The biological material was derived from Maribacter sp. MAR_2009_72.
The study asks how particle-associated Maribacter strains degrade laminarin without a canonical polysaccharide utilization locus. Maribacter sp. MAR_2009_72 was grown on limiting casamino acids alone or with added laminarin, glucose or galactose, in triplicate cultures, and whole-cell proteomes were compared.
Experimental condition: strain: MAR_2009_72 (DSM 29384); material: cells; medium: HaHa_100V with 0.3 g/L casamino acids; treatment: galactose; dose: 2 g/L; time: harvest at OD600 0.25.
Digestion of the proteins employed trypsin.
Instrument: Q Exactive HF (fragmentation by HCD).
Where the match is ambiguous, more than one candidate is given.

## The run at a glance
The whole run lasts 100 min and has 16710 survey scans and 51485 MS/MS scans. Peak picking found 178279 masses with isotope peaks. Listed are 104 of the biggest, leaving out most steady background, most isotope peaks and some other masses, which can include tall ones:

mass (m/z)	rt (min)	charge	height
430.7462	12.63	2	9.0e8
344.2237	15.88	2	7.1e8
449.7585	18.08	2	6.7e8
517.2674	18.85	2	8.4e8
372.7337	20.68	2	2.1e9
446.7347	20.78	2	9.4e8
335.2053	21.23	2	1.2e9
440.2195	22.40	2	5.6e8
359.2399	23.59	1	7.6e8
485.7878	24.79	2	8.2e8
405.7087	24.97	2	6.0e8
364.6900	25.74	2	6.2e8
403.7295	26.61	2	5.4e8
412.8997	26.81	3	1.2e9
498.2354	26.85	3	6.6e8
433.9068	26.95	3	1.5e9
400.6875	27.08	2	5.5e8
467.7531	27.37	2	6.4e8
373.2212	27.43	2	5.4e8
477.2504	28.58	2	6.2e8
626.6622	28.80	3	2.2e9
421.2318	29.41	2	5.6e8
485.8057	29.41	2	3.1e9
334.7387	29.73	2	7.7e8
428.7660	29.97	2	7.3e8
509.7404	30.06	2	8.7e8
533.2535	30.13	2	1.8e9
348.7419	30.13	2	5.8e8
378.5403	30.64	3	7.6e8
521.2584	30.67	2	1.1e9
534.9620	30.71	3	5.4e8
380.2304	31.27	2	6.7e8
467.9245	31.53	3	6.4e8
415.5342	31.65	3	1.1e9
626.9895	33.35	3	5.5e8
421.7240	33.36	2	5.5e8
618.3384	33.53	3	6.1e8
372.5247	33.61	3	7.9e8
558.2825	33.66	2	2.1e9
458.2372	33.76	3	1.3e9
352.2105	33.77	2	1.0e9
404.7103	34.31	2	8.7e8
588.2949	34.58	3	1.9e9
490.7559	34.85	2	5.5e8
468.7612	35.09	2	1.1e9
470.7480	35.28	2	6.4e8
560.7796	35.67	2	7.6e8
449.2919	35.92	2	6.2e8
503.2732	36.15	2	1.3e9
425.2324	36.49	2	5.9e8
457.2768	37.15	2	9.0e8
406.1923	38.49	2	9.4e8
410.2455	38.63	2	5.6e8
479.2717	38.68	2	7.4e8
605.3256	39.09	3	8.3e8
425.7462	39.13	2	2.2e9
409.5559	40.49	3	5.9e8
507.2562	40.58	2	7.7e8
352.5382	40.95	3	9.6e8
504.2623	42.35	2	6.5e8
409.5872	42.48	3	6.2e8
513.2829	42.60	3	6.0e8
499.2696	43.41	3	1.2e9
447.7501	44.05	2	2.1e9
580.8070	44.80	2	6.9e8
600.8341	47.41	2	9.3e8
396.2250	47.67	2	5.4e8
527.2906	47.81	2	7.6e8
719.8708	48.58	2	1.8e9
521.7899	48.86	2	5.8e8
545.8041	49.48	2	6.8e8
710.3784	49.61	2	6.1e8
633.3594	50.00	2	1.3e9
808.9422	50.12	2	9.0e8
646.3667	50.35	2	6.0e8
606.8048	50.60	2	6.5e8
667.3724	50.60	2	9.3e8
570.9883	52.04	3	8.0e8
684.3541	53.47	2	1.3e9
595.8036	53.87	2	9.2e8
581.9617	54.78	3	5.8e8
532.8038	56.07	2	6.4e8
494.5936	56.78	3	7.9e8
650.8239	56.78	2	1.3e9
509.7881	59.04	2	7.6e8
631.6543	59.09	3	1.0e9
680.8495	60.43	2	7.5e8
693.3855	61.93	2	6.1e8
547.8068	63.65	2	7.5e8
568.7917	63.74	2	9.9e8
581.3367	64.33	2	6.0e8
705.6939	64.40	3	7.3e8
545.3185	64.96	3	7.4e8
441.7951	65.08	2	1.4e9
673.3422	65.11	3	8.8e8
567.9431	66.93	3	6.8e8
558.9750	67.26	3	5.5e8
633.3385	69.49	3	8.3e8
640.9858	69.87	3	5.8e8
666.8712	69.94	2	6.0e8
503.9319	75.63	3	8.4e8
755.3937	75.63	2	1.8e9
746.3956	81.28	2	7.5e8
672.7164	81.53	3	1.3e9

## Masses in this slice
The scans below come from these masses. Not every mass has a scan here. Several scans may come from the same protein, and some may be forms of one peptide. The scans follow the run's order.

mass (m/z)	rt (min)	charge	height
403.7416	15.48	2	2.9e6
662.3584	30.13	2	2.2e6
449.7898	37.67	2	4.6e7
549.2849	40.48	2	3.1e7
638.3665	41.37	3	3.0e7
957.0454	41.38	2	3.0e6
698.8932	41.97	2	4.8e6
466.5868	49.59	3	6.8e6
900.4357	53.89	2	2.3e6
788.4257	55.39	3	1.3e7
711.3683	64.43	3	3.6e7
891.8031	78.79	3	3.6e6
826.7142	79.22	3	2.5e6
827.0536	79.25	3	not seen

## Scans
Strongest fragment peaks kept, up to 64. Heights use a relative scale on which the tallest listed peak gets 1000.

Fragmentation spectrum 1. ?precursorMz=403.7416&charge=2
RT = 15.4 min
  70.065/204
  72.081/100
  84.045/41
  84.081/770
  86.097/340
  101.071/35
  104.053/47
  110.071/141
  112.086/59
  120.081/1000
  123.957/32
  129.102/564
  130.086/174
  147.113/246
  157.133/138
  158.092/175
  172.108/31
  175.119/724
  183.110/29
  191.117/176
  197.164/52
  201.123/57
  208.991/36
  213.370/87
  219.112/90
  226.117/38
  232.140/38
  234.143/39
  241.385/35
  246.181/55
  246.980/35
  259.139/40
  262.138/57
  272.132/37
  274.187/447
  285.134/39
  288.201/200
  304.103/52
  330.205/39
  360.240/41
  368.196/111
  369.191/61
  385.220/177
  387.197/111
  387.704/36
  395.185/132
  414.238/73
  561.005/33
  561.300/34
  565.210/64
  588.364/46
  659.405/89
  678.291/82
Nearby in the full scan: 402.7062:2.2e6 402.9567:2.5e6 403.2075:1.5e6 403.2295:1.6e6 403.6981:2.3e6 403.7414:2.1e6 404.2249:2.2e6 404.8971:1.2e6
Putative peptide: FADKVVK
Match confidence: 45%
Other possibilities: another sequence or form - 55%
Protein: Sulfite reductase (Ferredoxin) (SAMN05192545_0299, A0ABY0U0A3, Maribacter dokdonensis), if the peptide is right
What each peak is:
  70.065/204 ?
  72.081/100 V immonium
  84.045/41 ?
  84.081/770 K-NH3 immonium
  86.097/340 ?
  101.071/35 ?
  104.053/47 ?
  110.071/141 ?
  112.086/59 ?
  120.081/1000 F immonium
  123.957/32 ?
  129.102/564 y1-H2O
  130.086/174 y1-NH3
  147.113/246 y1
  157.133/138 ?
  158.092/175 ?
  172.108/31 ?
  175.119/724 ?
  183.110/29 ?
  191.117/176 a2
  197.164/52 ?
  201.123/57 ?
  208.991/36 ?
  213.370/87 ?
  219.112/90 b2
  226.117/38 ?
  232.140/38 ?
  234.143/39 ?
  241.385/35 ?
  246.181/55 y2
  246.980/35 ?
  259.139/40 ?
  262.138/57 ?
  272.132/37 ?
  274.187/447 ?
  285.134/39 ?
  288.201/200 ?
  304.103/52 ?
  330.205/39 y6++
  360.240/41 ?
  368.196/111 ?
  369.191/61 ?
  385.220/177 ?
  387.197/111 ?
  387.704/36 ?
  395.185/132 ?
  414.238/73 ?
  561.005/33 ?
  561.300/34 b5
  565.210/64 ?
  588.364/46 y5
  659.405/89 y6
  678.291/82 ?

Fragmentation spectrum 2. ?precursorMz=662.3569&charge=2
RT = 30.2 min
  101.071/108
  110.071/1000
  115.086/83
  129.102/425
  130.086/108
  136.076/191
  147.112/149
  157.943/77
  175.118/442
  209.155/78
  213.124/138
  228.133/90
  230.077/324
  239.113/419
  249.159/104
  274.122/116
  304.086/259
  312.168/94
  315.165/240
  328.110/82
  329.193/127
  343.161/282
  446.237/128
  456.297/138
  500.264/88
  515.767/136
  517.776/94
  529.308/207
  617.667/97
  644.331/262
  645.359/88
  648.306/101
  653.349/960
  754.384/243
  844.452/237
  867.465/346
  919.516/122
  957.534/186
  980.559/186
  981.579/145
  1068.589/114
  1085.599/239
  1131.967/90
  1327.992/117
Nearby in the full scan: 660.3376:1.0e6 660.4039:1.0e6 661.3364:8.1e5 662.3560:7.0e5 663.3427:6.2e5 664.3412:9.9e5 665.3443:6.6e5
Putative peptide: HTQLTVDVTPGR
Match confidence: 99%
Other possibilities: -
Protein: UDP-glucose 4-epimerase (CJ263_02855, A0A223V2L7, Maribacter cobaltidurans)
What each peak is:
  101.071/108 Q immonium
  110.071/1000 H immonium
  115.086/83 ?
  129.102/425 ?
  130.086/108 ?
  136.076/191 ?
  147.112/149 ?
  157.943/77 ?
  175.118/442 y1
  209.155/78 ?
  213.124/138 ?
  228.133/90 ?
  230.077/324 ?
  239.113/419 b2
  249.159/104 ?
  274.122/116 ?
  304.086/259 ?
  312.168/94 y3-NH3
  315.165/240 ?
  328.110/82 ?
  329.193/127 y3
  343.161/282 ?
  446.237/128 ?
  456.297/138 ?
  500.264/88 ?
  515.767/136 ?
  517.776/94 ?
  529.308/207 y5
  617.667/97 ?
  644.331/262 y6
  645.359/88 ?
  648.306/101 ?
  653.349/960 precursor-H2O++
  754.384/243 ?
  844.452/237 y8
  867.465/346 ?
  919.516/122 ?
  957.534/186 y9
  980.559/186 ?
  981.579/145 ?
  1068.589/114 ?
  1085.599/239 y10
  1131.967/90 ?
  1327.992/117 ?

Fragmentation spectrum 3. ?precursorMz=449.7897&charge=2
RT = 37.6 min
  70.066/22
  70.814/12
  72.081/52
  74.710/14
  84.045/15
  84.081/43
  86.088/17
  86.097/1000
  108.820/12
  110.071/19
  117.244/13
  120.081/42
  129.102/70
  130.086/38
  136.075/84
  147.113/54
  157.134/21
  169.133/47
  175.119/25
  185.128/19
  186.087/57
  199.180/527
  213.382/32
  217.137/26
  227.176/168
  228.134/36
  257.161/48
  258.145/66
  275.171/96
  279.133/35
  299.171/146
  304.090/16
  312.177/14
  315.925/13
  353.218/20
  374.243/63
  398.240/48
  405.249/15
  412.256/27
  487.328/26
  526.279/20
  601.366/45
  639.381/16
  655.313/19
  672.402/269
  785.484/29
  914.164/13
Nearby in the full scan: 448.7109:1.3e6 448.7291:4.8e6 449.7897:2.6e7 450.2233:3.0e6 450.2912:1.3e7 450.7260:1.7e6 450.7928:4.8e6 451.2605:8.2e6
Putative peptide: LLANLVQK
Match confidence: 99%
Other possibilities: -
Protein: Sulfite reductase (Ferredoxin) (SAMN05192545_0299, A0ABY0U0A3, Maribacter dokdonensis)
What each peak is:
  70.066/22 ?
  70.814/12 ?
  72.081/52 V immonium
  74.710/14 ?
  84.045/15 Q-NH3 immonium
  84.081/43 K-NH3 immonium
  86.088/17 ?
  86.097/1000 L/I immonium
  108.820/12 ?
  110.071/19 ?
  117.244/13 ?
  120.081/42 ?
  129.102/70 y1-H2O
  130.086/38 y1-NH3
  136.075/84 ?
  147.113/54 y1
  157.134/21 internal LA-CO
  169.133/47 ?
  175.119/25 ?
  185.128/19 internal LA
  186.087/57 internal AN
  199.180/527 a2
  213.382/32 ?
  217.137/26 ?
  227.176/168 b2
  228.134/36 internal NL
  257.161/48 y2-H2O
  258.145/66 y2-NH3
  275.171/96 y2
  279.133/35 ?
  299.171/146 internal LAN
  304.090/16 ?
  312.177/14 ?
  315.925/13 ?
  353.218/20 ?
  374.243/63 y3
  398.240/48 internal ANLV
  405.249/15 ?
  412.256/27 b4
  487.328/26 y4
  526.279/20 ?
  601.366/45 y5
  639.381/16 ?
  655.313/19 ?
  672.402/269 y6
  785.484/29 y7
  914.164/13 ?

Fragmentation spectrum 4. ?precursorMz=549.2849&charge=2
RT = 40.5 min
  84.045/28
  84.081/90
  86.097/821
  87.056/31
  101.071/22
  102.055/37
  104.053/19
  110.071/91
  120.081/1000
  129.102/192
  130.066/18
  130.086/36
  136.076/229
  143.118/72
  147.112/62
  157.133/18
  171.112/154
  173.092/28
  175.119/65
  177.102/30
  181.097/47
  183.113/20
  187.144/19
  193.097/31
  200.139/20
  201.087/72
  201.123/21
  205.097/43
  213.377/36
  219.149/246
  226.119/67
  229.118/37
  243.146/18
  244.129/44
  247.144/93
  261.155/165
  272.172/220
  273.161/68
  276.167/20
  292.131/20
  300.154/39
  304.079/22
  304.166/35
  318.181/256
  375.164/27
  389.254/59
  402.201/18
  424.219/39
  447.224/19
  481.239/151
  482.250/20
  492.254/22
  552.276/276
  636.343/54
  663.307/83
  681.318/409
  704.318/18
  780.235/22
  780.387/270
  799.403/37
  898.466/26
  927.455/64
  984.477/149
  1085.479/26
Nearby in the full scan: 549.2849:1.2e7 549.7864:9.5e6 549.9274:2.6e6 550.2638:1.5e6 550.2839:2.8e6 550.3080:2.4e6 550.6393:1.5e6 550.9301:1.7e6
Putative peptide: LGFVEAGYNK
Match confidence: 99%
Other possibilities: -
Protein: Sulfite reductase (Ferredoxin) (SAMN05192545_0299, A0ABY0U0A3, Maribacter dokdonensis)
What each peak is:
  84.045/28 E-H2O immonium
  84.081/90 K-NH3 immonium
  86.097/821 L/I immonium
  87.056/31 N immonium
  101.071/22 ?
  102.055/37 E immonium
  104.053/19 ?
  110.071/91 ?
  120.081/1000 F immonium
  129.102/192 y1-H2O
  130.066/18 ?
  130.086/36 y1-NH3
  136.076/229 Y immonium
  143.118/72 a2
  147.112/62 y1
  157.133/18 ?
  171.112/154 b2
  173.092/28 internal EA-CO
  175.119/65 ?
  177.102/30 internal GF-CO
  181.097/47 ?
  183.113/20 ?
  187.144/19 ?
  193.097/31 ?
  200.139/20 ?
  201.087/72 internal EA
  201.123/21 internal VE-CO
  205.097/43 internal GF
  213.377/36 ?
  219.149/246 internal FV-CO
  226.119/67 ?
  229.118/37 internal VE
  243.146/18 y2-H2O
  244.129/44 y2-NH3
  247.144/93 internal FV
  261.155/165 y2
  272.172/220 ?
  273.161/68 ?
  276.167/20 ?
  292.131/20 internal AGY
  300.154/39 internal VEA
  304.079/22 ?
  304.166/35 internal GFV
  318.181/256 b3
  375.164/27 ?
  389.254/59 ?
  402.201/18 ?
  424.219/39 y3
  447.224/19 internal FVEA
  481.239/151 y4
  482.250/20 ?
  492.254/22 ?
  552.276/276 y5
  636.343/54 ?
  663.307/83 y6-H2O
  681.318/409 y6
  704.318/18 ?
  780.235/22 ?
  780.387/270 y7
  799.403/37 ?
  898.466/26 ?
  927.455/64 y8
  984.477/149 y9
  1085.479/26 ?

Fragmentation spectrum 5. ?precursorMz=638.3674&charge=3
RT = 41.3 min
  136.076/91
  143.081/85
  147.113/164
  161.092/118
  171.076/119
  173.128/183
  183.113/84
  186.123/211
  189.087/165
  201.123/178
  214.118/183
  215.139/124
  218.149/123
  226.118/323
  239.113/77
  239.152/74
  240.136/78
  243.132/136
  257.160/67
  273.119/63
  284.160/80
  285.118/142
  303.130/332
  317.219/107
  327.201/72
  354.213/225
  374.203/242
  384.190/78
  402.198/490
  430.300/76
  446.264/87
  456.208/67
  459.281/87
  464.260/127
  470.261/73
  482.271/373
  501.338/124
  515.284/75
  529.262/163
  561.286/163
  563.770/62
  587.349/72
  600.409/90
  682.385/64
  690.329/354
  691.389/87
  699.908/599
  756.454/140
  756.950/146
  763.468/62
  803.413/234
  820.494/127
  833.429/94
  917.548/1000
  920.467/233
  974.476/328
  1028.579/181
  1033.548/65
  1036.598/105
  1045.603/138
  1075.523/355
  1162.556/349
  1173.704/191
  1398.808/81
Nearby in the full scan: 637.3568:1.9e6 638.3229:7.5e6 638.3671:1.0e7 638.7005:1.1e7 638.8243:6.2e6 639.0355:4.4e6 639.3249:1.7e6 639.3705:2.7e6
Putative peptide: STNVIPQKQPGYVALGIK
Match confidence: 99%
Other possibilities: -
Protein: Sulfite reductase (Ferredoxin) (SAMN05192545_0299, A0ABY0U0A3, Maribacter dokdonensis)
What each peak is:
  136.076/91 Y immonium
  143.081/85 ?
  147.113/164 y1
  161.092/118 a2
  171.076/119 b2-H2O
  173.128/183 ?
  183.113/84 ?
  186.123/211 internal NV-CO
  189.087/165 b2
  201.123/178 ?
  214.118/183 internal NV
  215.139/124 ?
  218.149/123 ?
  226.118/323 internal PQ
  239.113/77 ?
  239.152/74 ?
  240.136/78 ?
  243.132/136 ?
  257.160/67 internal QK
  273.119/63 ?
  284.160/80 ?
  285.118/142 b3-H2O
  303.130/332 b3
  317.219/107 y3
  327.201/72 internal NVI
  354.213/225 internal PQK
  374.203/242 a4
  384.190/78 b4-H2O
  402.198/490 b4
  430.300/76 y4
  446.264/87 ?
  456.208/67 ?
  459.281/87 y9++
  464.260/127 ?
  470.261/73 ?
  482.271/373 internal PQKQ
  501.338/124 y5
  515.284/75 b5
  529.262/163 ?
  561.286/163 ?
  563.770/62 ?
  587.349/72 y11++
  600.409/90 y6
  682.385/64 ?
  690.329/354 ?
  691.389/87 y13-NH3++
  699.908/599 y13++
  756.454/140 y14++
  756.950/146 y14++ 13C
  763.468/62 y7
  803.413/234 ?
  820.494/127 y8
  833.429/94 ?
  917.548/1000 y9
  920.467/233 ?
  974.476/328 ?
  1028.579/181 y10-NH3
  1033.548/65 ?
  1036.598/105 ?
  1045.603/138 y10
  1075.523/355 ?
  1162.556/349 ?
  1173.704/191 y11
  1398.808/81 y13
Another precursor seems to contribute: ISTGNLEDDIAK (2+), giving 201.123 (b2), 218.149 (y2), 446.264 (y4), 561.286 (y5), 690.329 (y6), 803.413 (y7), 974.476 (y9), 1075.523 (y10), 1162.556 (y11)

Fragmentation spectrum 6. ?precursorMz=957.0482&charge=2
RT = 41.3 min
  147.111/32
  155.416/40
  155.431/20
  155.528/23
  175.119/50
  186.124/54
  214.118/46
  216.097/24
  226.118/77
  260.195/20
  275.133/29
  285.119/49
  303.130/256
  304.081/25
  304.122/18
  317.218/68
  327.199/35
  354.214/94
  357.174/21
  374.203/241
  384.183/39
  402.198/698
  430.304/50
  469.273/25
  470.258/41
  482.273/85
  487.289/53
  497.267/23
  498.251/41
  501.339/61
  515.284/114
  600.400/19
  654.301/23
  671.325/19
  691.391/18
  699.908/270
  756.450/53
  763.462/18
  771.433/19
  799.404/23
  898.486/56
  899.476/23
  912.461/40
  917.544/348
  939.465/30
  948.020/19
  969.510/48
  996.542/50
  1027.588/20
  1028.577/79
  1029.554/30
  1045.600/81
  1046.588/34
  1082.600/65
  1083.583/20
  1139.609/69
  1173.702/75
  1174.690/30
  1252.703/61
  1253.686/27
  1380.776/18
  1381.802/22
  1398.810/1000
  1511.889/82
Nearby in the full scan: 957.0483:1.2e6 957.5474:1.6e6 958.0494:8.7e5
Same neutral mass as scan 5, in a different charge state and at about the same time. Recurring here: scan 5's y6, y7, y9, y10, y11, y13, y13++ and y14++.
Putative peptide: STNVIPQKQPGYVALGIK
Match confidence: 99%
Other possibilities: -
Protein: Sulfite reductase (Ferredoxin) (SAMN05192545_0299, A0ABY0U0A3, Maribacter dokdonensis)
What each peak is:
  147.111/32 y1
  155.416/40 ?
  155.431/20 ?
  155.528/23 ?
  175.119/50 ?
  186.124/54 internal NV-CO
  214.118/46 internal NV
  216.097/24 internal TN
  226.118/77 internal PQ
  260.195/20 y2
  275.133/29 a3
  285.119/49 b3-H2O
  303.130/256 b3
  304.081/25 ?
  304.122/18 ?
  317.218/68 y3
  327.199/35 internal NVI
  354.214/94 internal PQK
  357.174/21 ?
  374.203/241 a4
  384.183/39 b4-H2O
  402.198/698 b4
  430.304/50 y4
  469.273/25 ?
  470.258/41 ?
  482.273/85 internal PQKQ
  487.289/53 a5
  497.267/23 b5-H2O
  498.251/41 b5-NH3
  501.339/61 y5
  515.284/114 b5
  600.400/19 y6
  654.301/23 ?
  671.325/19 ?
  691.391/18 y13-NH3++
  699.908/270 y13++
  756.450/53 y14++
  763.462/18 y7
  771.433/19 ?
  799.404/23 ?
  898.486/56 ?
  899.476/23 ?
  912.461/40 ?
  917.544/348 y9
  939.465/30 ?
  948.020/19 ?
  969.510/48 ?
  996.542/50 b9
  1027.588/20 ?
  1028.577/79 y10-NH3
  1029.554/30 ?
  1045.600/81 y10
  1046.588/34 ?
  1082.600/65 ?
  1083.583/20 ?
  1139.609/69 ?
  1173.702/75 y11
  1174.690/30 ?
  1252.703/61 ?
  1253.686/27 ?
  1380.776/18 ?
  1381.802/22 y13-NH3
  1398.810/1000 y13
  1511.889/82 y14

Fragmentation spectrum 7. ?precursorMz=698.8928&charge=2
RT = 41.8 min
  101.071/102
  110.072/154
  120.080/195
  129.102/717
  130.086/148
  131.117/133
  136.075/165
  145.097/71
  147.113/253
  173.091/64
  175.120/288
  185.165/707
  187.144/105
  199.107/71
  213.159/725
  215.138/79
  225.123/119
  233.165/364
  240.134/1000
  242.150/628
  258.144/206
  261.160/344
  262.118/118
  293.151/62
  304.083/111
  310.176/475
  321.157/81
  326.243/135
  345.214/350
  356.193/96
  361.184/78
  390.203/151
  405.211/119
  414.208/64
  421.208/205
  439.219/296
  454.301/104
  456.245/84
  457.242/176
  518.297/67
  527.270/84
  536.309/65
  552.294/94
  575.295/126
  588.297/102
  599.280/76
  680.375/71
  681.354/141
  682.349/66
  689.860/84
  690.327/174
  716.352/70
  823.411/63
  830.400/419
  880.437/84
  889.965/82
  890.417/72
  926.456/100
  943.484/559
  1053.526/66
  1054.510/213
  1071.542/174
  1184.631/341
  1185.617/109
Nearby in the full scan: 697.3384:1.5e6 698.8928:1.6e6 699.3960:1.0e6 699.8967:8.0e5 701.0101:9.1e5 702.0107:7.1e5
Putative peptide: LVLQLNQNEPTK
Match confidence: 99%
Other possibilities: -
Protein: Sulfite reductase (Ferredoxin) (SAMN05192545_0299, A0ABY0U0A3, Maribacter dokdonensis)
What each peak is:
  101.071/102 Q immonium
  110.072/154 ?
  120.080/195 ?
  129.102/717 y1-H2O
  130.086/148 y1-NH3
  131.117/133 ?
  136.075/165 ?
  145.097/71 ?
  147.113/253 y1
  173.091/64 ?
  175.120/288 ?
  185.165/707 a2
  187.144/105 ?
  199.107/71 ?
  213.159/725 b2
  215.138/79 ?
  225.123/119 ?
  233.165/364 ?
  240.134/1000 ?
  242.150/628 ?
  258.144/206 ?
  261.160/344 ?
  262.118/118 ?
  293.151/62 ?
  304.083/111 ?
  310.176/475 ?
  321.157/81 ?
  326.243/135 b3
  345.214/350 y3
  356.193/96 internal QLN
  361.184/78 ?
  390.203/151 ?
  405.211/119 ?
  414.208/64 ?
  421.208/205 ?
  439.219/296 ?
  454.301/104 b4
  456.245/84 y4-H2O
  457.242/176 ?
  518.297/67 ?
  527.270/84 y9-H2O++
  536.309/65 ?
  552.294/94 ?
  575.295/126 ?
  588.297/102 y5
  599.280/76 ?
  680.375/71 ?
  681.354/141 ?
  682.349/66 ?
  689.860/84 ?
  690.327/174 ?
  716.352/70 y6
  823.411/63 ?
  830.400/419 y7
  880.437/84 ?
  889.965/82 ?
  890.417/72 ?
  926.456/100 y8-NH3
  943.484/559 y8
  1053.526/66 y9-H2O
  1054.510/213 y9-NH3
  1071.542/174 y9
  1184.631/341 y10
  1185.617/109 ?

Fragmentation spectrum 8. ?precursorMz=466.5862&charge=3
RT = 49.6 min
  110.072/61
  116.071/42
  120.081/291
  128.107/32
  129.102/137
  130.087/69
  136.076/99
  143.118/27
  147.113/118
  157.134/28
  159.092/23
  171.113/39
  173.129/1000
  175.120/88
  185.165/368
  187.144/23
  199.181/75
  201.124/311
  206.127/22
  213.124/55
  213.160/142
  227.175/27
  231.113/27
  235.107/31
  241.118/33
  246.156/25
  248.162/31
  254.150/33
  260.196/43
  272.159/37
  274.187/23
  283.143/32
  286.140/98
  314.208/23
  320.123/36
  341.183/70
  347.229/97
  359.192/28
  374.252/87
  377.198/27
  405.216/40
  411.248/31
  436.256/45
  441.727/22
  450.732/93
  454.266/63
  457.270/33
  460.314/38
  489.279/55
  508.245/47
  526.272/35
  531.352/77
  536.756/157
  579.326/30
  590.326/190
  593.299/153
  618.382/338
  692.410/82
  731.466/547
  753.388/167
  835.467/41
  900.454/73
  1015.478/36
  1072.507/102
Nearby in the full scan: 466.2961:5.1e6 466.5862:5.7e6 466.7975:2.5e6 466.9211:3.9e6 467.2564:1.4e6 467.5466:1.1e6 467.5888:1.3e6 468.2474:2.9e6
Putative peptide: VLLGDFYTDKAR
Match confidence: 99%
Other possibilities: -
Protein: Sulfite reductase (Ferredoxin) (SAMN05192545_0299, A0ABY0U0A3, Maribacter dokdonensis)
What each peak is:
  110.072/61 ?
  116.071/42 ?
  120.081/291 F immonium
  128.107/32 ?
  129.102/137 ?
  130.087/69 ?
  136.076/99 Y immonium
  143.118/27 ?
  147.113/118 ?
  157.134/28 ?
  159.092/23 ?
  171.113/39 ?
  173.129/1000 ?
  175.120/88 y1
  185.165/368 a2
  187.144/23 ?
  199.181/75 ?
  201.124/311 ?
  206.127/22 ?
  213.124/55 ?
  213.160/142 b2
  227.175/27 ?
  231.113/27 ?
  235.107/31 ?
  241.118/33 ?
  246.156/25 y2
  248.162/31 ?
  254.150/33 ?
  260.196/43 ?
  272.159/37 ?
  274.187/23 ?
  283.143/32 ?
  286.140/98 internal LGD
  314.208/23 ?
  320.123/36 internal GDF
  341.183/70 ?
  347.229/97 ?
  359.192/28 ?
  374.252/87 y3
  377.198/27 y6++
  405.216/40 ?
  411.248/31 ?
  436.256/45 ?
  441.727/22 y7-H2O++
  450.732/93 y7++
  454.266/63 ?
  457.270/33 ?
  460.314/38 ?
  489.279/55 y4
  508.245/47 y8++
  526.272/35 ?
  531.352/77 ?
  536.756/157 y9++
  579.326/30 ?
  590.326/190 y5
  593.299/153 y10++
  618.382/338 ?
  692.410/82 ?
  731.466/547 ?
  753.388/167 y6
  835.467/41 ?
  900.454/73 y7
  1015.478/36 y8
  1072.507/102 y9

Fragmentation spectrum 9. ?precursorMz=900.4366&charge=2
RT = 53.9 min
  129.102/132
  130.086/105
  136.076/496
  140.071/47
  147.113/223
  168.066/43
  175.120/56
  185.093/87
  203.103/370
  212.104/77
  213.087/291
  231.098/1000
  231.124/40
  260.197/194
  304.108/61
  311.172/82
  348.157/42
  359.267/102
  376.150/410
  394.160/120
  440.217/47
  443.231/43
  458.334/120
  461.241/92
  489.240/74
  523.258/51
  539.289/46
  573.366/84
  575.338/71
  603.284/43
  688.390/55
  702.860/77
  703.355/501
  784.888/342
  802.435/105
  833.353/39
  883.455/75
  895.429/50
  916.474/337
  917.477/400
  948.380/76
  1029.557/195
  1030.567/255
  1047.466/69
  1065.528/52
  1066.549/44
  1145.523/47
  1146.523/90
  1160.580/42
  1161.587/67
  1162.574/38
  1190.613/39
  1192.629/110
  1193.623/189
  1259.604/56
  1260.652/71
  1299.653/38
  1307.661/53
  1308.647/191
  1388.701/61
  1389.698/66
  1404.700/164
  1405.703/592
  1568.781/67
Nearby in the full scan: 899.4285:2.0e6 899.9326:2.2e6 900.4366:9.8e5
Putative peptide: TEYPDYINNDDVVIK selected as M+2
Match confidence: 99%
Other possibilities: -
Protein: Sulfite reductase (Ferredoxin) (SAMN05192545_0299, A0ABY0U0A3, Maribacter dokdonensis)
What each peak is:
  129.102/132 y1-H2O
  130.086/105 y1-NH3
  136.076/496 Y immonium
  140.071/47 ?
  147.113/223 y1
  168.066/43 ?
  175.120/56 ?
  185.093/87 ?
  203.103/370 a2
  212.104/77 ?
  213.087/291 b2-H2O
  231.098/1000 b2
  231.124/40 ?
  260.197/194 y2
  304.108/61 ?
  311.172/82 ?
  348.157/42 ?
  359.267/102 y3
  376.150/410 b3-H2O
  394.160/120 b3
  440.217/47 ?
  443.231/43 ?
  458.334/120 y4
  461.241/92 ?
  489.240/74 ?
  523.258/51 ?
  539.289/46 ?
  573.366/84 y5
  575.338/71 ?
  603.284/43 ?
  688.390/55 y6
  702.860/77 y12++
  703.355/501 ?
  784.888/342 ?
  802.435/105 y7
  833.353/39 ?
  883.455/75 ?
  895.429/50 ?
  916.474/337 y8
  917.477/400 y8 13C
  948.380/76 ?
  1029.557/195 y9
  1030.567/255 y9 13C
  1047.466/69 ?
  1065.528/52 ?
  1066.549/44 ?
  1145.523/47 ?
  1146.523/90 ?
  1160.580/42 ?
  1161.587/67 ?
  1162.574/38 ?
  1190.613/39 ?
  1192.629/110 y10
  1193.623/189 y10 13C
  1259.604/56 ?
  1260.652/71 ?
  1299.653/38 ?
  1307.661/53 y11
  1308.647/191 ?
  1388.701/61 ?
  1389.698/66 ?
  1404.700/164 y12
  1405.703/592 y12 13C
  1568.781/67 ?

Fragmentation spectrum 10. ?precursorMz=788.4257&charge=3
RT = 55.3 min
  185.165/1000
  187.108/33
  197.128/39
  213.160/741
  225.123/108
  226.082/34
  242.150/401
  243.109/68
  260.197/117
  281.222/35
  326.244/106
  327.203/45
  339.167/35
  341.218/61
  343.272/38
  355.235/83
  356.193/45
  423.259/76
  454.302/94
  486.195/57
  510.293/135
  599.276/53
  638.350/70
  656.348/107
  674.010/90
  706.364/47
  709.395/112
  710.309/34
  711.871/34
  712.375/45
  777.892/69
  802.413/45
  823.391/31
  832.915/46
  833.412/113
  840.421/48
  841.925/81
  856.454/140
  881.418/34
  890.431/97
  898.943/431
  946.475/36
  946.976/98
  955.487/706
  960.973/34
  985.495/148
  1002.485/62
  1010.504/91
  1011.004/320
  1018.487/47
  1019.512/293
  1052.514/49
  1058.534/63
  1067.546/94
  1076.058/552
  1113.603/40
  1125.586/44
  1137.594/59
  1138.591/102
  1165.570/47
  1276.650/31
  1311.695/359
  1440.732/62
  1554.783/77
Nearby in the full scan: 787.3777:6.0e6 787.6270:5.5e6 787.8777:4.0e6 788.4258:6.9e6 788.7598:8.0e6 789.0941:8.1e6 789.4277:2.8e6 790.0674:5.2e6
Against scan 7, this peptide measures about 966.48 Da heavier. The peaks in common include scan 7's b2, b3 and b4. Moved by the same mass: that scan's y1 to 1113.603 (y9 here), y3 to 1311.695 (y11 here), y5 to 1554.783 (y13 here).
Putative peptide: LVLQLNQNEPTKEFAQSYIK
Match confidence: 99%
Other possibilities: -
Protein: Sulfite reductase (Ferredoxin) (SAMN05192545_0299, A0ABY0U0A3, Maribacter dokdonensis)
What each peak is:
  185.165/1000 a2
  187.108/33 ?
  197.128/39 ?
  213.160/741 b2
  225.123/108 ?
  226.082/34 ?
  242.150/401 internal LQ
  243.109/68 internal NQ
  260.197/117 y2
  281.222/35 ?
  326.244/106 b3
  327.203/45 internal PTK
  339.167/35 ?
  341.218/61 internal VLQ
  343.272/38 ?
  355.235/83 internal LQL
  356.193/45 internal QLN
  423.259/76 y3
  454.302/94 b4
  486.195/57 internal NQNE
  510.293/135 y4
  599.276/53 ?
  638.350/70 y5
  656.348/107 y11++
  674.010/90 ?
  706.364/47 ?
  709.395/112 y6
  710.309/34 ?
  711.871/34 y12-H2O++
  712.375/45 y12-H2O++ 13C
  777.892/69 y13++
  802.413/45 ?
  823.391/31 ?
  832.915/46 y14-H2O++
  833.412/113 y14-NH3++
  840.421/48 ?
  841.925/81 y14++
  856.454/140 y7
  881.418/34 ?
  890.431/97 y15-NH3++
  898.943/431 y15++
  946.475/36 y16-H2O++
  946.976/98 y16-NH3++
  955.487/706 y16++
  960.973/34 ?
  985.495/148 y8
  1002.485/62 ?
  1010.504/91 y17-H2O++
  1011.004/320 y17-NH3++
  1018.487/47 ?
  1019.512/293 y17++
  1052.514/49 ?
  1058.534/63 ?
  1067.546/94 y18-NH3++
  1076.058/552 y18++
  1113.603/40 y9
  1125.586/44 y19++
  1137.594/59 ?
  1138.591/102 ?
  1165.570/47 ?
  1276.650/31 ?
  1311.695/359 y11
  1440.732/62 y12
  1554.783/77 y13

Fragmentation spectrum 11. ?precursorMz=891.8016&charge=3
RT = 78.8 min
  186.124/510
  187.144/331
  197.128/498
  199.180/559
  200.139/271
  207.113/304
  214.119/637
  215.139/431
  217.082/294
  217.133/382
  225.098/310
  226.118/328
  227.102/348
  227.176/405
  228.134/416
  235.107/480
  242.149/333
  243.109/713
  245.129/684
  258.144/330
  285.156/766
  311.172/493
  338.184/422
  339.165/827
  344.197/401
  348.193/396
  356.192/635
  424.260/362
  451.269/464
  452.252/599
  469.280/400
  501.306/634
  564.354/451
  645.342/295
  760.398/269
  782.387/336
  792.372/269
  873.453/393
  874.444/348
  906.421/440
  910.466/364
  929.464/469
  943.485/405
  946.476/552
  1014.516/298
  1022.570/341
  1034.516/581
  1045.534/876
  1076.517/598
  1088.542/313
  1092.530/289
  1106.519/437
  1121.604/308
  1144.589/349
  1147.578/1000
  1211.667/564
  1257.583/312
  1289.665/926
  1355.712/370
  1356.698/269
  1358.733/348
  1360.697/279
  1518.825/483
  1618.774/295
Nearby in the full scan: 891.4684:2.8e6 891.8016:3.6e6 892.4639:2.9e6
Putative peptide: QNILIPFVKEENVAFFYTELEK selected as M+2
Match confidence: 90%
Other possibilities: -
Protein: Sulfite reductase (Ferredoxin) (SAMN05192545_0299, A0ABY0U0A3, Maribacter dokdonensis)
What each peak is:
  186.124/510 ?
  187.144/331 ?
  197.128/498 ?
  199.180/559 ?
  200.139/271 ?
  207.113/304 ?
  214.119/637 ?
  215.139/431 ?
  217.082/294 ?
  217.133/382 ?
  225.098/310 b2-H2O
  226.118/328 ?
  227.102/348 ?
  227.176/405 ?
  228.134/416 ?
  235.107/480 ?
  242.149/333 ?
  243.109/713 b2
  245.129/684 ?
  258.144/330 y2-H2O
  285.156/766 internal NVA
  311.172/493 ?
  338.184/422 b3-H2O
  339.165/827 b3-NH3
  344.197/401 internal PFV
  348.193/396 ?
  356.192/635 b3
  424.260/362 ?
  451.269/464 b4-H2O
  452.252/599 b4-NH3
  469.280/400 b4
  501.306/634 ?
  564.354/451 b5-H2O
  645.342/295 ?
  760.398/269 ?
  782.387/336 y6
  792.372/269 ?
  873.453/393 ?
  874.444/348 ?
  906.421/440 ?
  910.466/364 ?
  929.464/469 y7
  943.485/405 ?
  946.476/552 ?
  1014.516/298 ?
  1022.570/341 ?
  1034.516/581 ?
  1045.534/876 y17++
  1076.517/598 y8
  1088.542/313 ?
  1092.530/289 ?
  1106.519/437 ?
  1121.604/308 ?
  1144.589/349 ?
  1147.578/1000 y9
  1211.667/564 ?
  1257.583/312 ?
  1289.665/926 ?
  1355.712/370 ?
  1356.698/269 ?
  1358.733/348 ?
  1360.697/279 y11
  1518.825/483 ?
  1618.774/295 y13

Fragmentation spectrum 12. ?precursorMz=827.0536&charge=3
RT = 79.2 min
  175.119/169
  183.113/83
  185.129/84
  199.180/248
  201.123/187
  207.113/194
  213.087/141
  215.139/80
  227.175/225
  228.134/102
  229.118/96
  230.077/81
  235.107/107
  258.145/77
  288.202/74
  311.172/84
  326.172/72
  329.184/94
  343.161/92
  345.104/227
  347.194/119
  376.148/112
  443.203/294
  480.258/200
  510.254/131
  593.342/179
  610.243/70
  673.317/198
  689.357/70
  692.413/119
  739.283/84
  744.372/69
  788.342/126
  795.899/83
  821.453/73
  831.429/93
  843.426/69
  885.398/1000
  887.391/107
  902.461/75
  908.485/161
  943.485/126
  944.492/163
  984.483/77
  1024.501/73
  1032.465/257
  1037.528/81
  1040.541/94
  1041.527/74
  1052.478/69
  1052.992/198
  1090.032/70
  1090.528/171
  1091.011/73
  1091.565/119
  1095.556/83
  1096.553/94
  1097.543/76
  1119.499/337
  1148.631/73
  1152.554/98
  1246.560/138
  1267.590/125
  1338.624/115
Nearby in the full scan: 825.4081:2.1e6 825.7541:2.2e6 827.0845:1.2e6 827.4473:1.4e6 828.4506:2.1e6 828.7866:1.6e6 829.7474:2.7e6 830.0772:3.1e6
Putative peptide: LILNDFDAN(+0.98)GGDLSFPDYYAEK selected as M+1
Match confidence: 85%
Other possibilities: another sequence or form - 15%
Protein: Sulfite reductase (Ferredoxin) (SAMN05192545_0299, A0ABY0U0A3, Maribacter dokdonensis)
What each peak is:
  175.119/169 ?
  183.113/83 ?
  185.129/84 ?
  199.180/248 a2
  201.123/187 ?
  207.113/194 ?
  213.087/141 ?
  215.139/80 ?
  227.175/225 b2
  228.134/102 ?
  229.118/96 ?
  230.077/81 internal N(+0.98)GG
  235.107/107 ?
  258.145/77 y2-H2O
  288.202/74 ?
  311.172/84 ?
  326.172/72 ?
  329.184/94 y3-H2O
  343.161/92 internal LND
  345.104/227 internal N(+0.98)GGD
  347.194/119 y3
  376.148/112 internal PDY
  443.203/294 y7++
  480.258/200 ?
  510.254/131 y4
  593.342/179 ?
  610.243/70 ?
  673.317/198 y5
  689.357/70 ?
  692.413/119 ?
  739.283/84 ?
  744.372/69 ?
  788.342/126 y6
  795.899/83 ?
  821.453/73 ?
  831.429/93 b7
  843.426/69 ?
  885.398/1000 y7
  887.391/107 ?
  902.461/75 b8
  908.485/161 ?
  943.485/126 ?
  944.492/163 ?
  984.483/77 ?
  1024.501/73 ?
  1032.465/257 y8
  1037.528/81 ?
  1040.541/94 ?
  1041.527/74 ?
  1052.478/69 ?
  1052.992/198 ?
  1090.032/70 ?
  1090.528/171 ?
  1091.011/73 ?
  1091.565/119 ?
  1095.556/83 ?
  1096.553/94 ?
  1097.543/76 ?
  1119.499/337 y9
  1148.631/73 ?
  1152.554/98 ?
  1246.560/138 b12
  1267.590/125 ?
  1338.624/115 ?

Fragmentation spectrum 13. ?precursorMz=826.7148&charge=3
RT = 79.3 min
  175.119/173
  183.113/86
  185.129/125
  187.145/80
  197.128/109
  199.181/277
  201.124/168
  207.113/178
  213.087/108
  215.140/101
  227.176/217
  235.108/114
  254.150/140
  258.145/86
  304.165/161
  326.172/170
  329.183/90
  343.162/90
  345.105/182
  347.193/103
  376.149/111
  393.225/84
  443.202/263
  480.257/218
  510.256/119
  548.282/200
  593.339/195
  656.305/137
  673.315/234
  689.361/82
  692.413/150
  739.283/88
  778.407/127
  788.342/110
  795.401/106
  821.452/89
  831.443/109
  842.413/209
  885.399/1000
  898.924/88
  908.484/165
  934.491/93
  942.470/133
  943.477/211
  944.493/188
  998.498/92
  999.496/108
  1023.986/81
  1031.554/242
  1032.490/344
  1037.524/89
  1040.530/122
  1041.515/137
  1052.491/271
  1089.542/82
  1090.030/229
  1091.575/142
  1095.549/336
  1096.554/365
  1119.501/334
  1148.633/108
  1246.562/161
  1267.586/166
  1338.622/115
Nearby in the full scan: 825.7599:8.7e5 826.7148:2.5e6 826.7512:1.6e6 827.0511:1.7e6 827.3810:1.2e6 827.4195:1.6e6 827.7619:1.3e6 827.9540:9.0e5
Putative peptide: LILNDFDAN(+0.98)GGDLSFPDYYAEK
Match confidence: 75%
Other possibilities: LILN(+0.98)DFDANGGDLSFPDYYAEK - 15%
Protein: Sulfite reductase (Ferredoxin) (SAMN05192545_0299, A0ABY0U0A3, Maribacter dokdonensis)
What each peak is (top candidate):
  175.119/173 ?
  183.113/86 ?
  185.129/125 ?
  187.145/80 ?
  197.128/109 ?
  199.181/277 a2
  201.124/168 ?
  207.113/178 ?
  213.087/108 ?
  215.140/101 ?
  227.176/217 b2
  235.108/114 ?
  254.150/140 ?
  258.145/86 y2-H2O
  304.165/161 ?
  326.172/170 ?
  329.183/90 y3-H2O
  343.162/90 internal LND
  345.105/182 internal N(+0.98)GGD
  347.193/103 y3
  376.149/111 internal PDY
  393.225/84 ?
  443.202/263 y7++
  480.257/218 ?
  510.256/119 y4
  548.282/200 ?
  593.339/195 ?
  656.305/137 ?
  673.315/234 y5
  689.361/82 ?
  692.413/150 ?
  739.283/88 ?
  778.407/127 ?
  788.342/110 y6
  795.401/106 ?
  821.452/89 ?
  831.443/109 ?
  842.413/209 ?
  885.399/1000 y7
  898.924/88 ?
  908.484/165 ?
  934.491/93 ?
  942.470/133 ?
  943.477/211 ?
  944.493/188 ?
  998.498/92 ?
  999.496/108 ?
  1023.986/81 ?
  1031.554/242 ?
  1032.490/344 ?
  1037.524/89 ?
  1040.530/122 ?
  1041.515/137 ?
  1052.491/271 ?
  1089.542/82 ?
  1090.030/229 ?
  1091.575/142 ?
  1095.549/336 ?
  1096.554/365 ?
  1119.501/334 y9
  1148.633/108 ?
  1246.562/161 b12
  1267.586/166 ?
  1338.622/115 ?

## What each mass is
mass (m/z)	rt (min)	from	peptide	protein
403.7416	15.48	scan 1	FADKVVK (only a guess)	Sulfite reductase (Ferredoxin) (A0ABY0U0A3), if the peptide is right
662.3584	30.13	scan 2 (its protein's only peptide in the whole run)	HTQLTVDVTPGR	UDP-glucose 4-epimerase (A0A223V2L7) (rests on one peptide)
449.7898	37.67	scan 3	LLANLVQK	Sulfite reductase (Ferredoxin) (A0ABY0U0A3)
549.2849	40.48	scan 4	LGFVEAGYNK	Sulfite reductase (Ferredoxin) (A0ABY0U0A3)
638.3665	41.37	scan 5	STNVIPQKQPGYVALGIK	Sulfite reductase (Ferredoxin) (A0ABY0U0A3)
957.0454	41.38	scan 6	STNVIPQKQPGYVALGIK	Sulfite reductase (Ferredoxin) (A0ABY0U0A3)
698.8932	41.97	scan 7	LVLQLNQNEPTK	Sulfite reductase (Ferredoxin) (A0ABY0U0A3)
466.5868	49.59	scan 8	VLLGDFYTDKAR	Sulfite reductase (Ferredoxin) (A0ABY0U0A3)
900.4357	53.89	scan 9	TEYPDYINNDDVVIK selected as M+2	Sulfite reductase (Ferredoxin) (A0ABY0U0A3)
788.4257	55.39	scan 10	LVLQLNQNEPTKEFAQSYIK	Sulfite reductase (Ferredoxin) (A0ABY0U0A3)
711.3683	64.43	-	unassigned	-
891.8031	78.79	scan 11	QNILIPFVKEENVAFFYTELEK selected as M+2	Sulfite reductase (Ferredoxin) (A0ABY0U0A3)
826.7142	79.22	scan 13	LILNDFDAN(+0.98)GGDLSFPDYYAEK (uncertain)	Sulfite reductase (Ferredoxin) (A0ABY0U0A3)
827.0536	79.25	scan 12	LILNDFDAN(+0.98)GGDLSFPDYYAEK selected as M+1	Sulfite reductase (Ferredoxin) (A0ABY0U0A3)

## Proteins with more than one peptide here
- Scans 3, 4, 5, 6, 7, 8, 9, 10, 11, 12 and 13: 9 peptides of Sulfite reductase (Ferredoxin) (SAMN05192545_0299, A0ABY0U0A3, Maribacter dokdonensis). These scans cover residues 314-351, 363-394, 427-441, 509-530 and 657-676 of its 696 residues. Scan 1 may belong here too.